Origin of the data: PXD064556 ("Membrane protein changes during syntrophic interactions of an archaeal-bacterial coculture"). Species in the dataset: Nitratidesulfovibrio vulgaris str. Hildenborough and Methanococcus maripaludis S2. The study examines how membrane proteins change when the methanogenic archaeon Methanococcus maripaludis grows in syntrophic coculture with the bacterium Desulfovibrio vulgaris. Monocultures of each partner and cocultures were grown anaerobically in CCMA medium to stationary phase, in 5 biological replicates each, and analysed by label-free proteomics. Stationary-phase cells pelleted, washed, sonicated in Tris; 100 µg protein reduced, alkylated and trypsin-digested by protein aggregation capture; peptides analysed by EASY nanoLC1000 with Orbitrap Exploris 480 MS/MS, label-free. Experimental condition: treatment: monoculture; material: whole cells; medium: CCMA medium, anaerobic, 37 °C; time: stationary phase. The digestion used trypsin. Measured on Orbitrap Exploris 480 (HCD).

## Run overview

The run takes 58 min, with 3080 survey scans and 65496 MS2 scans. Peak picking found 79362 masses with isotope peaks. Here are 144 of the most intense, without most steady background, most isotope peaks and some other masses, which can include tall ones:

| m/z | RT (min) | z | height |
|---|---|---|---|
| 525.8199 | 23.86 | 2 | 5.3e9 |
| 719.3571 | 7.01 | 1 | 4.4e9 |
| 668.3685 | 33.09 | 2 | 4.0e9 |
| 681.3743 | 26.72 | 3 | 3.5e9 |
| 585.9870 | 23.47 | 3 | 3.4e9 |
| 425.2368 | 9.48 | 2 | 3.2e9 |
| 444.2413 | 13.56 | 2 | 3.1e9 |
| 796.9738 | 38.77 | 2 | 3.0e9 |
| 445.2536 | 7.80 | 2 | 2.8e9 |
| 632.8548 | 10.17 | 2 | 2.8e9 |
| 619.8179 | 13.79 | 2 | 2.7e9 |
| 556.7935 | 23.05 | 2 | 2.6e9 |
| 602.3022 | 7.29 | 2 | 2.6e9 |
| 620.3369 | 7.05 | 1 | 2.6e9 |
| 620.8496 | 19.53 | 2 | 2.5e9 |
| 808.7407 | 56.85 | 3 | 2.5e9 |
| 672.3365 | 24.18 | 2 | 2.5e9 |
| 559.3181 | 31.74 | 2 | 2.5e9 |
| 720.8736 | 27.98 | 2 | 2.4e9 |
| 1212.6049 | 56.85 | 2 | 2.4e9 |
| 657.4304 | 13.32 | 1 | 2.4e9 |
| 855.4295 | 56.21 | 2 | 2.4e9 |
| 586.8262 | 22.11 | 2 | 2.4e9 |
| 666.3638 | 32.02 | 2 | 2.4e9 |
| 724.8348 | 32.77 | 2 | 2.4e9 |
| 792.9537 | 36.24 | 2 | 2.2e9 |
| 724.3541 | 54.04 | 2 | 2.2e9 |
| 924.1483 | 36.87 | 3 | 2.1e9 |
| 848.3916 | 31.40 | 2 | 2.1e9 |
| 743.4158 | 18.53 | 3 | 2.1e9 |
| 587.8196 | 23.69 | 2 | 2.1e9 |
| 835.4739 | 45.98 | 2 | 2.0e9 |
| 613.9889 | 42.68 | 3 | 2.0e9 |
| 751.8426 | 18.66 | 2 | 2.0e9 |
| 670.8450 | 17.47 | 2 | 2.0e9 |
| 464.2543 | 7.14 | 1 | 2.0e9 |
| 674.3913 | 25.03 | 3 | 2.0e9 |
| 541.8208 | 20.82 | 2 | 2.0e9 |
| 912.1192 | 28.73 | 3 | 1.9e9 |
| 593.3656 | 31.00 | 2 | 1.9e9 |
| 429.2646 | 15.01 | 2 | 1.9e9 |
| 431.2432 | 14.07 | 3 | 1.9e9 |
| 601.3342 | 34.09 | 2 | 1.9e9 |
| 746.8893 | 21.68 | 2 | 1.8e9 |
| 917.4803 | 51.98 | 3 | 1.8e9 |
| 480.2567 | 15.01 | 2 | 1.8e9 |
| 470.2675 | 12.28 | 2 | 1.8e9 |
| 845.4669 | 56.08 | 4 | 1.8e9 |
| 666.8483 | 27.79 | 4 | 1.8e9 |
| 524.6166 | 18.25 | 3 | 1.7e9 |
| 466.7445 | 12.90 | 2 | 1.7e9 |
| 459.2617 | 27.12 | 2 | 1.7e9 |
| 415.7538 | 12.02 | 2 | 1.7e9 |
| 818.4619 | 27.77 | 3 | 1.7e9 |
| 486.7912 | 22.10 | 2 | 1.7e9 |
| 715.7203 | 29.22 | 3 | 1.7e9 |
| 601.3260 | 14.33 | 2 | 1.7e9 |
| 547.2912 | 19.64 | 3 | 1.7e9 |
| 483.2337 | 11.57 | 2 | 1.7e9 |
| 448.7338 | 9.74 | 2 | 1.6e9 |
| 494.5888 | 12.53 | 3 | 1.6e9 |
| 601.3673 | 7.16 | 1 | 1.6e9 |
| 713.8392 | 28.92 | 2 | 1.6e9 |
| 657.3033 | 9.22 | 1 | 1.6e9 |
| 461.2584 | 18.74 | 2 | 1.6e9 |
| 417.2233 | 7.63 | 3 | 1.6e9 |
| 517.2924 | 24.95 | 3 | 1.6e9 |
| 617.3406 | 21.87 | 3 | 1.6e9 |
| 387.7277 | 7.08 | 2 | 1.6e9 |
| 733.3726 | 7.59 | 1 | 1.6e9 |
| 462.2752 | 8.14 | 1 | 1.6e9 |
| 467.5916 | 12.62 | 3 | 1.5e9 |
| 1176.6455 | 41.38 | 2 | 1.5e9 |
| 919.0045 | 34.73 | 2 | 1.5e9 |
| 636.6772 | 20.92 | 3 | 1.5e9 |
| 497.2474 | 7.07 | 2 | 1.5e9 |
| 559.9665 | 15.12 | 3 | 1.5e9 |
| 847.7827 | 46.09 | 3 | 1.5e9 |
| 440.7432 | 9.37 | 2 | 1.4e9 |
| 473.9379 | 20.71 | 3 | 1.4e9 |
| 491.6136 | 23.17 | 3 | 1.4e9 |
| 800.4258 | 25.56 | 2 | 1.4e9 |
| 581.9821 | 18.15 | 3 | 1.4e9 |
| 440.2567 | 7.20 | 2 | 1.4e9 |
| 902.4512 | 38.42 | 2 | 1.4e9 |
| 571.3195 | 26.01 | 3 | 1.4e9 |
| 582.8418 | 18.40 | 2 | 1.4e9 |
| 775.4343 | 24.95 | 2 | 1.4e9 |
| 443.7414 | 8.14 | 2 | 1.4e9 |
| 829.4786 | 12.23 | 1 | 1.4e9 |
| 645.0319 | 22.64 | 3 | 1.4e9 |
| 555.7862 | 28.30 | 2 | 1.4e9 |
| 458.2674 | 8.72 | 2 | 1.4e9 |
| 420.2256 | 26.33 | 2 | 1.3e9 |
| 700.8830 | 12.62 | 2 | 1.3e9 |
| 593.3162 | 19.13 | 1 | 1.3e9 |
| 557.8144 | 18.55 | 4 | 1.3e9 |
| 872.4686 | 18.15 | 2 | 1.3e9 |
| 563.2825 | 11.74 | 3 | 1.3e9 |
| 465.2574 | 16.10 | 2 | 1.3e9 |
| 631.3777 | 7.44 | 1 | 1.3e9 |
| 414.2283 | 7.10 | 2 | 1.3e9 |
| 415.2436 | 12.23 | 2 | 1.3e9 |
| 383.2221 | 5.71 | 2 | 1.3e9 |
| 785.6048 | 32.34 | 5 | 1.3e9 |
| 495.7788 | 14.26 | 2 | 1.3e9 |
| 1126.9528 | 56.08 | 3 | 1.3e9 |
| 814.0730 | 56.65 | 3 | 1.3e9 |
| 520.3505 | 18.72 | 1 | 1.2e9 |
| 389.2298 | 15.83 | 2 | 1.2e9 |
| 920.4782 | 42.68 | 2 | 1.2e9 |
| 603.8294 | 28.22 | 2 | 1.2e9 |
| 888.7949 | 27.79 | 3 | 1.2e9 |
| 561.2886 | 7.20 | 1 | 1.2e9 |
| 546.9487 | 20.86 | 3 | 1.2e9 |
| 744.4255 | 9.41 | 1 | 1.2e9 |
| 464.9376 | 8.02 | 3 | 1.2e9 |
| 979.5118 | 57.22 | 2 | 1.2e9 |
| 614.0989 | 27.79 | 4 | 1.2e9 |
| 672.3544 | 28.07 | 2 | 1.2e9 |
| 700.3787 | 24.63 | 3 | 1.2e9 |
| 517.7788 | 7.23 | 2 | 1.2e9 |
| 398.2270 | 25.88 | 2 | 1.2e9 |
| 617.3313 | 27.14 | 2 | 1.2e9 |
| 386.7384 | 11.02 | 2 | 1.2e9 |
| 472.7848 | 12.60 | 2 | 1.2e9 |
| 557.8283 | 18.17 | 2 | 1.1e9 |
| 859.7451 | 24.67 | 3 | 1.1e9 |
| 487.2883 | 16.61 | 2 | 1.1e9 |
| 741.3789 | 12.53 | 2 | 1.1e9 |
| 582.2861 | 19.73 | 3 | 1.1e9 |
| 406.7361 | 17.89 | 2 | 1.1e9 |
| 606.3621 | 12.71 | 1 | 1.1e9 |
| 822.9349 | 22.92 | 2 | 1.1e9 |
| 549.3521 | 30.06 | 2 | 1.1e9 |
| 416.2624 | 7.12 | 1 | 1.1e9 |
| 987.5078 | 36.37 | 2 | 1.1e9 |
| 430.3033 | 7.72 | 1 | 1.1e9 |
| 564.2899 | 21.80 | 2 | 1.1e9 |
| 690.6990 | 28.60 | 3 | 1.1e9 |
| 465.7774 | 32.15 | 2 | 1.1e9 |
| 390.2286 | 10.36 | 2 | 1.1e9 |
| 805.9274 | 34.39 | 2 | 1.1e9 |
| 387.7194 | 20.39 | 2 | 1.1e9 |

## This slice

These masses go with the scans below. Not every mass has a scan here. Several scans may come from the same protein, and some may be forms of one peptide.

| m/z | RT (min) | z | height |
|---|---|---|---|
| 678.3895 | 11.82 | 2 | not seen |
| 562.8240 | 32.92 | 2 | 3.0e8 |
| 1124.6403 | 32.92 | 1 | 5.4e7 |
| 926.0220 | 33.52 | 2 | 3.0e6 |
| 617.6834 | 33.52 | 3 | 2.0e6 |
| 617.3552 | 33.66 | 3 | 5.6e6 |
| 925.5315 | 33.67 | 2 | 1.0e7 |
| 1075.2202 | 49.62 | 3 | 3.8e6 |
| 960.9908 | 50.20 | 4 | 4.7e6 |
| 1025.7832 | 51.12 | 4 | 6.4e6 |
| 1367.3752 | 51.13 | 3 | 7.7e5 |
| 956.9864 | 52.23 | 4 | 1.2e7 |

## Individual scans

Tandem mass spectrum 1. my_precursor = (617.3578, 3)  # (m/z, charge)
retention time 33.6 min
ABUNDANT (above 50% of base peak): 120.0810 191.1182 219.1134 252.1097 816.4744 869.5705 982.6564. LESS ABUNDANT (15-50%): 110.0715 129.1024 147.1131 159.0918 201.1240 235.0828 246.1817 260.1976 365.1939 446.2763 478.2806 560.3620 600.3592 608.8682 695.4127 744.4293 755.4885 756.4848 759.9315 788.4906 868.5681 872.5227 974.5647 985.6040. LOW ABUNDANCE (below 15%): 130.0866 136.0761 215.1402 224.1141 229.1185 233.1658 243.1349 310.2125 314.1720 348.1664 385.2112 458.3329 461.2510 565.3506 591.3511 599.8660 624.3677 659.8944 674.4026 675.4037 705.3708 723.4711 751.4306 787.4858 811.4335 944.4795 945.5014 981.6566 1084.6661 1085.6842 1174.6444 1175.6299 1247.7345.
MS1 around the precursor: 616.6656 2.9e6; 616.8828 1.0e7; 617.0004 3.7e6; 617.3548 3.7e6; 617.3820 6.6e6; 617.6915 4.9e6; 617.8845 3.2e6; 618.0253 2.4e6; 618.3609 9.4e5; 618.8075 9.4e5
Assigned peaks: y1 (147.1131); y2 (246.1817); y4 (458.3329); y7 (744.4293); y8 (872.5227); y9 (985.6040); y10 (1084.6661); y11 (1247.7345); y11^2+ (624.3677); y12^2+ (659.8944); y13^2+ (695.4127); y14^2+ (759.9315); y15^2+ (816.4744); b2 (219.1134); y1-H2O (129.1024); y1-NH3 (130.0866); y14-NH3^2+ (751.4306); a2 (191.1182); internal LEA (314.1720); internal LEAA (385.2112); Imm-F (120.0810); Imm-Y (136.0761)
Match: AFLEAAYVLKNGDIVVK, 99%
Probable co-eluting peptide: NHILPVIWLK, charge 2, m/z 616.88; its peaks: b2 (252.1097); y2 (260.1976); b3 (365.1939); y3 (446.2763); b4 (478.2806); b6 (674.4026); y6 (755.4885); b7 (787.4858); y7 (868.5681); y8 (981.6566)

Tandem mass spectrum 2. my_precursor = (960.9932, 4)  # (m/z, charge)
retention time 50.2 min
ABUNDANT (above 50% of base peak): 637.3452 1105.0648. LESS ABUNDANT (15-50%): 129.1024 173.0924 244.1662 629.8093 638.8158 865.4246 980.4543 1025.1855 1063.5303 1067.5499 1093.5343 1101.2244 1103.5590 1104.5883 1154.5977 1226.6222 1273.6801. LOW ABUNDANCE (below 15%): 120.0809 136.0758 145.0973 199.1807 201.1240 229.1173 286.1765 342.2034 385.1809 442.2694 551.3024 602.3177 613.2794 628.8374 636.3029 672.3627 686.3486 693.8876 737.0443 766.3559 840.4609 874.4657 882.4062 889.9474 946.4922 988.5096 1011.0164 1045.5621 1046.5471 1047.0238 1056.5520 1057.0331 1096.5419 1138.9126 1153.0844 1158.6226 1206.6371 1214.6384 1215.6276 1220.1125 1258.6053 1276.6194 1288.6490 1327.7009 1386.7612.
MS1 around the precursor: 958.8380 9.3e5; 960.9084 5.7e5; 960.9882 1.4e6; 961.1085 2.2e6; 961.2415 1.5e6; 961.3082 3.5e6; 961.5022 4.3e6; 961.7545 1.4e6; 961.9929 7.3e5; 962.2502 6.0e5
Assigned peaks: y5 (636.3029); y10 (1206.6371); y15^2+ (889.9474); y16^2+ (946.4922); y17^2+ (1011.0164); y18^2+ (1046.5471); y19^2+ (1103.5590); y20^2+ (1153.0844); y21^2+ (1226.6222); b4 (385.1809); b8 (840.4609); b12 (1276.6194); b12^2+ (638.8158); y1-H2O (129.1024); y9-H2O^2+ (551.3024); b12-H2O (1258.6053); b12-H2O^2+ (629.8093); b13-H2O^2+ (686.3486); Imm-F (120.0809); Imm-Y (136.0758)
Match: NGNVVKEVYGDTIFVNAEINESLESELLKDLNM[Oxidation]K, 90%

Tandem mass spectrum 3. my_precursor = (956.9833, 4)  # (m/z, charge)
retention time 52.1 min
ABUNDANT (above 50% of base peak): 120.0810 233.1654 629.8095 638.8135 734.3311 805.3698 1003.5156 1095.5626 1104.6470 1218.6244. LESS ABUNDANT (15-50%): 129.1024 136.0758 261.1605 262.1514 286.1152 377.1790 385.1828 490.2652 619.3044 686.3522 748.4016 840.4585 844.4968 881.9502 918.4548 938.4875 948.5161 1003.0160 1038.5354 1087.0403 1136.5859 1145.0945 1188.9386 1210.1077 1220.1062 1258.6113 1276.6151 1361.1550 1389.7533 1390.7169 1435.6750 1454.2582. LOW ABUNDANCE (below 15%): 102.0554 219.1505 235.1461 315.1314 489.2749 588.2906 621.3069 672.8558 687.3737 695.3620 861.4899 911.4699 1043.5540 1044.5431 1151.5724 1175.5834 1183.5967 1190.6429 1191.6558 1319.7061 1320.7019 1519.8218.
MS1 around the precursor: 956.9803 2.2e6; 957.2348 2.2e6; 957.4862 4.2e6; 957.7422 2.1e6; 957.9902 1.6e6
Relative to scan 2, the neutral mass is about 16.04 Da lighter. Recurring here: that scan's b4, b8, b12 and b12^2+. Shifted by that mass, divided by the ion's charge: that scan's y16^2+ to 938.4875, y17^2+ to 1003.0160, y18^2+ to 1038.5354, y19^2+ to 1095.5626, y21^2+ to 1218.6244.
Assigned peaks: y6 (748.4016); y7 (861.4899); y10 (1190.6429); y11 (1319.7061); y13 (1519.8218); y15^2+ (881.9502); y16^2+ (938.4875); y17^2+ (1003.0160); y18^2+ (1038.5354); y19^2+ (1095.5626); y20^2+ (1145.0945); y21^2+ (1218.6244); b3 (286.1152); b4 (385.1828); b8 (840.4585); b9 (1003.5156); b11 (1175.5834); b11^2+ (588.2906); b12 (1276.6151); b12^2+ (638.8135); b13^2+ (695.3620); y1-H2O (129.1024); y19-NH3^2+ (1087.0403); y20-NH3^2+ (1136.5859); y21-NH3^2+ (1210.1077); b12-H2O (1258.6113); b12-H2O^2+ (629.8095); b13-H2O^2+ (686.3522); internal IF-CO (233.1654); internal IF (261.1605); internal NAE (315.1314); Imm-E (102.0554); Imm-F (120.0810); Imm-Y (136.0758); y10 isotope (1191.6558); y11 isotope (1320.7019)
Match: NGNVVKEVYGDTIFVNAEINESLESELLKDLNMK, 90%

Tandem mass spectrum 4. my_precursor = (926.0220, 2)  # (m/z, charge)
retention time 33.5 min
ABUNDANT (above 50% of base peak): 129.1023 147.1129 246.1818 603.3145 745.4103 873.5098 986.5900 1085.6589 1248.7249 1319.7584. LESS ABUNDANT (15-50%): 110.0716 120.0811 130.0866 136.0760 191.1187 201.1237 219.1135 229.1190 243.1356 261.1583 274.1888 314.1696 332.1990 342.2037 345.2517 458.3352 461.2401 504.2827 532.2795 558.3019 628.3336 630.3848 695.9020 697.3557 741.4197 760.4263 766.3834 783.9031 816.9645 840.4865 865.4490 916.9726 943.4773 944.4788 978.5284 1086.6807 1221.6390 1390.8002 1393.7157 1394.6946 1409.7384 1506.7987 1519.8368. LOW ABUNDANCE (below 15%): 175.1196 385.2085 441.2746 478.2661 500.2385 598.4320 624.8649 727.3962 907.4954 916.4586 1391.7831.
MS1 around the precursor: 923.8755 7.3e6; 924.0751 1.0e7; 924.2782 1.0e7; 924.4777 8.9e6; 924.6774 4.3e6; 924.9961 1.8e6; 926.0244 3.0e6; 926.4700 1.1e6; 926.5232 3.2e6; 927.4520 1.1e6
Relative to scan 1, this peptide measures about 0.98 Da heavier. The peaks in common include scan 1's b2, y1, y2 and y4. Shifted by that mass: scan 1's y7 to 745.4103, y8 to 873.5098, y9 to 986.5900, y10 to 1085.6589, y11 to 1248.7249.
Assigned peaks: y1 (147.1129); y2 (246.1818); y3 (345.2517); y4 (458.3352); y6 (630.3848); y7 (745.4103); y8 (873.5098); y9 (986.5900); y10 (1085.6589); y11 (1248.7249); y11^2+ (624.8649); y12 (1319.7584); y13 (1390.8002); y13^2+ (695.9020); y14 (1519.8368); y14^2+ (760.4263); y15^2+ (816.9645); b2 (219.1135); b3 (332.1990); b4 (461.2401); b5 (532.2795); b6 (603.3145); b7 (766.3834); b8 (865.4490); b9 (978.5284); b13 (1393.7157); b13^2+ (697.3557); b14 (1506.7987); y1-H2O (129.1023); y1-NH3 (130.0866); y7-H2O (727.3962); a2 (191.1187); a5 (504.2827); internal DI-CO (201.1237); internal DI (229.1190); internal LE (243.1356); internal FL (261.1583); internal LEA (314.1696); internal LEAA (385.2085); Imm-F (120.0811); Imm-Y (136.0760)
Match: AFLEAAYVLKN[Deamidated]GDIVVK, 99%

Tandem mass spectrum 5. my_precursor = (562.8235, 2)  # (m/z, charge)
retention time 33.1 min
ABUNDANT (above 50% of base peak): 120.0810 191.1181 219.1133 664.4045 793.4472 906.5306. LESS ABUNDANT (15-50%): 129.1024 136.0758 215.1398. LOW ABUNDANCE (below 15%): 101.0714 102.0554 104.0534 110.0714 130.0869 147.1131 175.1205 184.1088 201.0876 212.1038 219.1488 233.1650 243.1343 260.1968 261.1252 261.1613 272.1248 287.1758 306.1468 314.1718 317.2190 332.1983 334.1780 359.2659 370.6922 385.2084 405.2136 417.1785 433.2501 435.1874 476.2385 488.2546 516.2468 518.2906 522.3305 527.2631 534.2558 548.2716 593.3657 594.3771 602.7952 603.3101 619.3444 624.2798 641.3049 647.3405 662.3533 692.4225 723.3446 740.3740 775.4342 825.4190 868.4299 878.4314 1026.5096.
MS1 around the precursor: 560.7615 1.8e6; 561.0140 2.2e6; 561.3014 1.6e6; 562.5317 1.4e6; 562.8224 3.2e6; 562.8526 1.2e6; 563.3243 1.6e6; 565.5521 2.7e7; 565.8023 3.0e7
Relative to scan 4, the neutral mass is about 726.40 Da lighter. The peaks in common include that scan's b2, b3, b6 and y1. Moved by the same mass: that scan's y9 to 260.1968 (y2 here), y10 to 359.2659 (y3 here), y11 to 522.3305 (y4 here), y12 to 593.3657 (y5 here), y13 to 664.4045 (y6 here).
Assigned peaks: y1 (147.1131); y2 (260.1968); y3 (359.2659); y4 (522.3305); y5 (593.3657); y6 (664.4045); y7 (793.4472); y8 (906.5306); b2 (219.1133); b3 (332.1983); b6 (603.3101); y1-H2O (129.1024); y1-NH3 (130.0869); y7-H2O (775.4342); a2 (191.1181); internal EA (201.0876); internal LE-CO (215.1398); internal FL-CO (233.1650); internal LE (243.1343); internal FL (261.1613); internal EAA (272.1248); internal AAY (306.1468); internal LEA (314.1718); internal AYV (334.1780); internal LEAA (385.2084); internal AAYV (405.2136); internal EAAY (435.1874); Imm-E (102.0554); Imm-F (120.0810); Imm-Y (136.0758)
Match: AFLEAAYVLK, 99%

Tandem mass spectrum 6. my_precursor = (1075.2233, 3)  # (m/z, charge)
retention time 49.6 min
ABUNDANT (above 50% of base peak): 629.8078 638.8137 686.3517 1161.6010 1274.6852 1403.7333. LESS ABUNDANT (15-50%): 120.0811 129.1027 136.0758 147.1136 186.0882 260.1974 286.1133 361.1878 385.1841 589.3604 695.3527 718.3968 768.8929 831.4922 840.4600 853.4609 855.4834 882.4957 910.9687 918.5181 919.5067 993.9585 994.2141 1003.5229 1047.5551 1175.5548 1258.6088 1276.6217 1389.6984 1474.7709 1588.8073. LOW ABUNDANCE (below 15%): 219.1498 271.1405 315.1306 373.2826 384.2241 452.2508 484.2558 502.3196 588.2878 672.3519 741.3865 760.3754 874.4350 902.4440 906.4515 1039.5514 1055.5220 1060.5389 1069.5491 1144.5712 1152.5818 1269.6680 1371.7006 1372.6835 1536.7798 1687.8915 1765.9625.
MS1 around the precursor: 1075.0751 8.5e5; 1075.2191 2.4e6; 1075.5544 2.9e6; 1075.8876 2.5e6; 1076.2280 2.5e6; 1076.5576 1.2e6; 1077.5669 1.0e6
Relative to scan 3, the neutral mass is about 601.26 Da lighter. Shared peaks include that scan's b3, b4, b8, b9, b11^2+, b12, b12^2+ and b13^2+.
Assigned peaks: y1 (147.1136); y2 (260.1974); y3 (373.2826); y4 (502.3196); y5 (589.3604); y6 (718.3968); y7 (831.4922); y8 (918.5181); y9 (1047.5551); y10 (1161.6010); y11 (1274.6852); y12 (1403.7333); y13 (1474.7709); y14 (1588.8073); y15 (1687.8915); b3 (286.1133); b4 (385.1841); b5 (484.2558); b7 (741.3865); b8 (840.4600); b9 (1003.5229); b10 (1060.5389); b11 (1175.5548); b11^2+ (588.2878); b12 (1276.6217); b12^2+ (638.8137); b13 (1389.6984); b13^2+ (695.3527); b14 (1536.7798); b14^2+ (768.8929); b17^2+ (910.9687); y1-H2O (129.1027); y10-NH3 (1144.5712); b12-H2O (1258.6088); b12-H2O^2+ (629.8078); b13-H2O (1371.7006); b13-NH3 (1372.6835); b13-H2O^2+ (686.3517); b14-NH3^2+ (760.3754); b17-NH3^2+ (902.4440); prec-NH3^3+ (1069.5491); internal NA (186.0882); internal GNV (271.1405); internal NAE (315.1306); internal FVN (361.1878); Imm-F (120.0811); Imm-Y (136.0758)
Match: NGNVVKEVYGDTIFVNAEINESLESELLK, 99%

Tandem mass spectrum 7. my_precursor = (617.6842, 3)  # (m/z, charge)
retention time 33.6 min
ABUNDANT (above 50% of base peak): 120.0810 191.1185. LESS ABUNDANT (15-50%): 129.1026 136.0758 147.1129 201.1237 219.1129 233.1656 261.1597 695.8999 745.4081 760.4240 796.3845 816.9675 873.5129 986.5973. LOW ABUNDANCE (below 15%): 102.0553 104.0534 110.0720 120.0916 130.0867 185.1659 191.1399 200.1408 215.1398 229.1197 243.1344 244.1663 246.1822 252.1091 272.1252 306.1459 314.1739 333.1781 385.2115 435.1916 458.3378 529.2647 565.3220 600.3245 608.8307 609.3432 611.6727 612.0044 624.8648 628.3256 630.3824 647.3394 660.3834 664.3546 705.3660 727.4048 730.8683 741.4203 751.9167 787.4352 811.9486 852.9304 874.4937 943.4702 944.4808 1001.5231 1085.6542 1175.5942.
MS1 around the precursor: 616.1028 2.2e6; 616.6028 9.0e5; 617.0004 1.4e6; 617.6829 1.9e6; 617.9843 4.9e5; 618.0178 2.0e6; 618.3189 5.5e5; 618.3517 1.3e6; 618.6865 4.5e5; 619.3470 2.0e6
The same neutral mass as scan 4, at another charge and at about the same time. Recurring here: scan 4's y7, y8, y9, y10, y11^2+, y13^2+, y14^2+ and y15^2+.
Assigned peaks: y1 (147.1129); y2 (246.1822); y4 (458.3378); y6 (630.3824); y7 (745.4081); y8 (873.5129); y9 (986.5973); y10 (1085.6542); y11^2+ (624.8648); y12^2+ (660.3834); y13^2+ (695.8999); y14^2+ (760.4240); y15^2+ (816.9675); b2 (219.1129); y1-H2O (129.1026); y1-NH3 (130.0867); y7-H2O (727.4048); y14-NH3^2+ (751.9167); a2 (191.1185); prec-H2O^3+ (611.6727); prec-NH3^3+ (612.0044); internal DI-CO (201.1237); internal LE-CO (215.1398); internal DI (229.1197); internal FL-CO (233.1656); internal LE (243.1344); internal FL (261.1597); internal EAA (272.1252); internal AAY (306.1459); internal LEA (314.1739); internal LEAA (385.2115); internal EAAY (435.1916); Imm-E (102.0553); Imm-F (120.0810); Imm-Y (136.0758)
Match: AFLEAAYVLKN[Deamidated]GDIVVK, 99%

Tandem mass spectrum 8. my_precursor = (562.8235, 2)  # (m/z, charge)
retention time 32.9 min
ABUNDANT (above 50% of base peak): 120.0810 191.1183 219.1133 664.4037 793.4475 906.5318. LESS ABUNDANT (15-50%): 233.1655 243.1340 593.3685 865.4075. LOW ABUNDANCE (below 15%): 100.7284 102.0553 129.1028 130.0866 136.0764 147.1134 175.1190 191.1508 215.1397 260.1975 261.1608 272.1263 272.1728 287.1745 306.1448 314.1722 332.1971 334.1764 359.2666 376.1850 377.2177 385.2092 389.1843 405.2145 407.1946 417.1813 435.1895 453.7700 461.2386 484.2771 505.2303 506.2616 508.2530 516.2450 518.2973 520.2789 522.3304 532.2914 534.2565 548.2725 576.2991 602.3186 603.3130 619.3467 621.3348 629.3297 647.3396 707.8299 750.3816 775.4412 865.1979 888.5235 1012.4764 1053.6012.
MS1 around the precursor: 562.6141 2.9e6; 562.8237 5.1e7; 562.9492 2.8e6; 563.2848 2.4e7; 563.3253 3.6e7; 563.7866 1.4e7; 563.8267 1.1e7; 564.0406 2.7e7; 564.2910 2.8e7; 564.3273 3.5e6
Same precursor as scan 5 and at about the same time. Shared peaks include that scan's y1, y2, y3, y4, y5, y6, y7 and y8.
Assigned peaks: y1 (147.1134); y2 (260.1975); y3 (359.2666); y4 (522.3304); y5 (593.3685); y6 (664.4037); y7 (793.4475); y8 (906.5318); y8^2+ (453.7700); y9 (1053.6012); b2 (219.1133); b3 (332.1971); b4 (461.2386); b6 (603.3130); y1-H2O (129.1028); y1-NH3 (130.0866); y7-H2O (775.4412); y8-H2O (888.5235); y9-H2O^2+ (518.2973); a2 (191.1183); internal LE-CO (215.1397); internal LE (243.1340); internal EAA (272.1263); internal AAY (306.1448); internal LEA (314.1722); internal AYV (334.1764); internal LEAA (385.2092); internal AAYV (405.2145); internal EAAY (435.1895); Imm-E (102.0553); Imm-F (120.0810); Imm-Y (136.0764)
Match: AFLEAAYVLK, 99%
Probable co-eluting peptide: LFDELGFER, charge 2, m/z 563.29; its peaks: y1 (175.1190); b2 (261.1608); b3 (376.1850); b4 (505.2303); y4 (508.2530); y5 (621.3348); y6 (750.3816); y7 (865.4075); y8 (1012.4764)

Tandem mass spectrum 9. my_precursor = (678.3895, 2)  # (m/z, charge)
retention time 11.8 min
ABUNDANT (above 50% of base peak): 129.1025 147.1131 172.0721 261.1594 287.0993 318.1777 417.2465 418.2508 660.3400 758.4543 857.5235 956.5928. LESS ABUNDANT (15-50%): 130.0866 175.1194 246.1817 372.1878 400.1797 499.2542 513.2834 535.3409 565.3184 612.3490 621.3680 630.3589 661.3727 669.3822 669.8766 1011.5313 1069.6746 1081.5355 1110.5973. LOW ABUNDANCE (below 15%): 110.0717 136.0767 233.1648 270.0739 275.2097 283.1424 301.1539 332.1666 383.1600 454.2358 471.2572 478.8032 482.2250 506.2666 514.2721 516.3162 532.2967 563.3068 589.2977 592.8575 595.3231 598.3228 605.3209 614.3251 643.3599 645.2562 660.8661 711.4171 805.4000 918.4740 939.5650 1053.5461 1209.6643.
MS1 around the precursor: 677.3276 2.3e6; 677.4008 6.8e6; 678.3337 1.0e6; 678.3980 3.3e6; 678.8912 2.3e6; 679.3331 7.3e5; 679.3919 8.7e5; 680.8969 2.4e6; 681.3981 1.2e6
Assigned peaks: y1 (147.1131); y2 (246.1817); y5 (516.3162); y6 (630.3589); y7 (758.4543); y8 (857.5235); y9 (956.5928); y9^2+ (478.8032); y10 (1069.6746); y10^2+ (535.3409); y11^2+ (592.8575); y12^2+ (621.3680); b2 (172.0721); b3 (287.0993); b4 (400.1797); b5 (499.2542); b6 (598.3228); b10 (1011.5313); b10^2+ (506.2666); b11 (1110.5973); b12 (1209.6643); y1-H2O (129.1025); y1-NH3 (130.0866); y9-NH3 (939.5650); b3-NH3 (270.0739); b4-NH3 (383.1600); b5-NH3 (482.2250); a4 (372.1878); a5 (471.2572); prec-H2O^2+ (669.3822); prec-NH3^2+ (669.8766)
Match: NGDIVVKNGNVVK, 99%

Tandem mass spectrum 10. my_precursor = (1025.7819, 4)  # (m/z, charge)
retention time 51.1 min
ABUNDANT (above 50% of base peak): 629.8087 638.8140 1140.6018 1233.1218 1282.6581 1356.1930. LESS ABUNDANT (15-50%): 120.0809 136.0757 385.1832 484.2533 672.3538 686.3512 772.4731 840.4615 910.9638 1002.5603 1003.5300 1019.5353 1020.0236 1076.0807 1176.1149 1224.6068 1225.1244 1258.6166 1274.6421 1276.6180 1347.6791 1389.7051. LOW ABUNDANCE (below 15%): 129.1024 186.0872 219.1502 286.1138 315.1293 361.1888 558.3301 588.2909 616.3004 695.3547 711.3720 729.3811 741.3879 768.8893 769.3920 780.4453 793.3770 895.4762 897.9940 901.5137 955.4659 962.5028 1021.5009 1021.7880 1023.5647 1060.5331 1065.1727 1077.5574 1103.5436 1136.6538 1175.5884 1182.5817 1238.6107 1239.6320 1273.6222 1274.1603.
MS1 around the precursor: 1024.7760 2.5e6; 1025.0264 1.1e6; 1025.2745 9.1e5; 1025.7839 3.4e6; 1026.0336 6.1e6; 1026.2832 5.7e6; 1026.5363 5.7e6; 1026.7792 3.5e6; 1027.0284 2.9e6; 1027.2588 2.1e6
Relative to scan 3, this peptide measures about 275.19 Da heavier. The peaks in common include that scan's b4, b8, b9, b11, b11^2+, b12, b12^2+ and b13^2+. Moved by the same mass, divided by the ion's charge: that scan's y15^2+ to 1019.5353 (y17^2+ here), y16^2+ to 1076.0807 (y18^2+ here), y17^2+ to 1140.6018 (y19^2+ here), y18^2+ to 1176.1149 (y20^2+ here), y21^2+ to 1356.1930 (y23^2+ here).
Assigned peaks: y6 (780.4453); y7 (895.4762); y8 (1023.5647); y9 (1136.6538); y15^2+ (897.9940); y16^2+ (962.5028); y17^2+ (1019.5353); y18^2+ (1076.0807); y19^2+ (1140.6018); y20^2+ (1176.1149); y21^2+ (1233.1218); y22^2+ (1282.6581); y23^2+ (1356.1930); b3 (286.1138); b4 (385.1832); b5 (484.2533); b7 (741.3879); b8 (840.4615); b9 (1003.5300); b10 (1060.5331); b11 (1175.5884); b11^2+ (588.2909); b12 (1276.6180); b12^2+ (638.8140); b13 (1389.7051); b13^2+ (695.3547); b14^2+ (768.8893); b17^2+ (910.9638); y1-H2O (129.1024); y21-NH3^2+ (1224.6068); y22-NH3^2+ (1274.1603); y23-NH3^2+ (1347.6791); b12-H2O (1258.6166); b12-H2O^2+ (629.8087); b13-H2O^2+ (686.3512); internal NA (186.0872); internal NAE (315.1293); internal FVN (361.1888); Imm-F (120.0809); Imm-Y (136.0757); b14^2+ isotope (769.3920)
Match: NGNVVKEVYGDTIFVNAEINESLESELLKDLNMKFK, 99%

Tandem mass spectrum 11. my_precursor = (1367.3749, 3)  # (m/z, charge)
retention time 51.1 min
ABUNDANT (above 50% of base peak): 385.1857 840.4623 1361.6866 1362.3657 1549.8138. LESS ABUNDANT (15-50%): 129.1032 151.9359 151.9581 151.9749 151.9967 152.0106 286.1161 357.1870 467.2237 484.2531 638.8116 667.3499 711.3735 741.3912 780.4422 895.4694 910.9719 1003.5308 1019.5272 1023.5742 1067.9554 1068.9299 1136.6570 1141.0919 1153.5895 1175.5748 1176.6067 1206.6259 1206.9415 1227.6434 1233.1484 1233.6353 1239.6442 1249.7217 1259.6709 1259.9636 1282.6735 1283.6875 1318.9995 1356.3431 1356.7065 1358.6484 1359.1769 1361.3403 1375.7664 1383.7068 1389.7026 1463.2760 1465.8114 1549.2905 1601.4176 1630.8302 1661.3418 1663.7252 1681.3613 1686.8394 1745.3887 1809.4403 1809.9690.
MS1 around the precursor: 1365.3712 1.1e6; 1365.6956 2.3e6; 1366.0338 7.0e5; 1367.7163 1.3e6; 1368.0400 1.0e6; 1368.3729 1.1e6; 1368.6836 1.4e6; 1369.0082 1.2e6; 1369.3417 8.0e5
Same neutral mass as scan 10, in a different charge state and at about the same time. Shared peaks include that scan's b17^2+, y6, y7, y8, y9, y17^2+, y21^2+ and y22^2+.
Assigned peaks: y5 (667.3499); y6 (780.4422); y7 (895.4694); y8 (1023.5742); y9 (1136.6570); y10 (1249.7217); y12 (1465.8114); y17^2+ (1019.5272); y21^2+ (1233.1484); y22^2+ (1282.6735); y25^2+ (1463.2760); y27^2+ (1549.2905); y28^2+ (1630.8302); b3 (286.1161); b4 (385.1857); b5 (484.2531); b7 (741.3912); b8 (840.4623); b9 (1003.5308); b11 (1175.5748); b12^2+ (638.8116); b13 (1389.7026); b17^2+ (910.9719); b21^2+ (1153.5895); b25^2+ (1361.6866); y1-H2O (129.1032); b5-NH3 (467.2237); a4 (357.1870); prec-H2O^3+ (1361.3403)
Match: NGNVVKEVYGDTIFVNAEINESLESELLKDLNMKFK, 99%

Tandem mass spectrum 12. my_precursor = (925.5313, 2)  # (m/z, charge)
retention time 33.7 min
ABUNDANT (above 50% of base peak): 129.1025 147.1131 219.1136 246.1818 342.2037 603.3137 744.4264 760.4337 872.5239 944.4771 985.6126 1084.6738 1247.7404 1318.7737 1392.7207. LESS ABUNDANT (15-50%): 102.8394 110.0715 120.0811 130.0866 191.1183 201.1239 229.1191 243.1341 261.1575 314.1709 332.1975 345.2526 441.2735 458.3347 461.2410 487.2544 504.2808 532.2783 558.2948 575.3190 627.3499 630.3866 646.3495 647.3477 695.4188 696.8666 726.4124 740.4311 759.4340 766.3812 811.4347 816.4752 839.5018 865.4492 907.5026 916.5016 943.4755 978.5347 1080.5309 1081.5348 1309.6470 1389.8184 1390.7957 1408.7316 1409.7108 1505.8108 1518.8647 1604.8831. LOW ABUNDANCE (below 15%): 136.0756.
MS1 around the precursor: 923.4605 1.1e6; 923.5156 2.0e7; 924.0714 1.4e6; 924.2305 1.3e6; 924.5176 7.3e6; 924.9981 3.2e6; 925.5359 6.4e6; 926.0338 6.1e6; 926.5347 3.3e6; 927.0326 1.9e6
Same neutral mass as scan 1, at another charge and at about the same time. Recurring here: that scan's y4, y7, y8, y9, y10, y11, y13^2+ and y15^2+.
Assigned peaks: y1 (147.1131); y2 (246.1818); y3 (345.2526); y4 (458.3347); y6 (630.3866); y7 (744.4264); y8 (872.5239); y9 (985.6126); y10 (1084.6738); y11 (1247.7404); y12 (1318.7737); y13 (1389.8184); y13^2+ (695.4188); y14 (1518.8647); y15^2+ (816.4752); b2 (219.1136); b3 (332.1975); b4 (461.2410); b5 (532.2783); b6 (603.3137); b7 (766.3812); b8 (865.4492); b9 (978.5347); b13 (1392.7207); b13^2+ (696.8666); b14 (1505.8108); b15 (1604.8831); y1-H2O (129.1025); y1-NH3 (130.0866); y7-H2O (726.4124); a2 (191.1183); a5 (504.2808); a6 (575.3190); internal LE (243.1341); internal LEA (314.1709); Imm-F (120.0811); Imm-Y (136.0756)
Match: AFLEAAYVLKNGDIVVK, 99%
Probable co-eluting peptide: DILVVDLHPVEDEINK, charge 2, m/z 924.50; its peaks: b2 (229.1191); y2 (261.1575); b3 (342.2037); b4 (441.2735); y8 (943.4755); y9 (1080.5309)

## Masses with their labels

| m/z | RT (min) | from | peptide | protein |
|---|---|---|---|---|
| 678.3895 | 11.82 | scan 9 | NGDIVVKNGNVVK | fwdA |
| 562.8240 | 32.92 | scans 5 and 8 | AFLEAAYVLK | fwdA |
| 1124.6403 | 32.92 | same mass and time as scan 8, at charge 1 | AFLEAAYVLK | fwdA |
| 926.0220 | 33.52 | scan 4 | AFLEAAYVLKN[Deamidated]GDIVVK | fwdA |
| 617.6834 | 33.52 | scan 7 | AFLEAAYVLKN[Deamidated]GDIVVK | fwdA |
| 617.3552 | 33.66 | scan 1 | AFLEAAYVLKNGDIVVK | fwdA |
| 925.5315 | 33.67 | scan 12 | AFLEAAYVLKNGDIVVK | fwdA |
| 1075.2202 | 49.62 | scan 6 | NGNVVKEVYGDTIFVNAEINESLESELLK | fwdA |
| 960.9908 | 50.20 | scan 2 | NGNVVKEVYGDTIFVNAEINESLESELLKDLNM[Oxidation]K | fwdA |
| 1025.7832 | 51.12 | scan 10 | NGNVVKEVYGDTIFVNAEINESLESELLKDLNMKFK | fwdA |
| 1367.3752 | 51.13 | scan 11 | NGNVVKEVYGDTIFVNAEINESLESELLKDLNMKFK | fwdA |
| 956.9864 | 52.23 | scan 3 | NGNVVKEVYGDTIFVNAEINESLESELLKDLNMK | fwdA |

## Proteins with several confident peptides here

- Scans 1, 2, 3, 4, 5, 6, 7, 8, 9, 10, 11 and 12: 6 peptides of Tungsten containing formylmethanofuran dehydrogenase, subunit A (fwdA, Q6LXU8). These scans cover residues 484-536 of its 567 residues.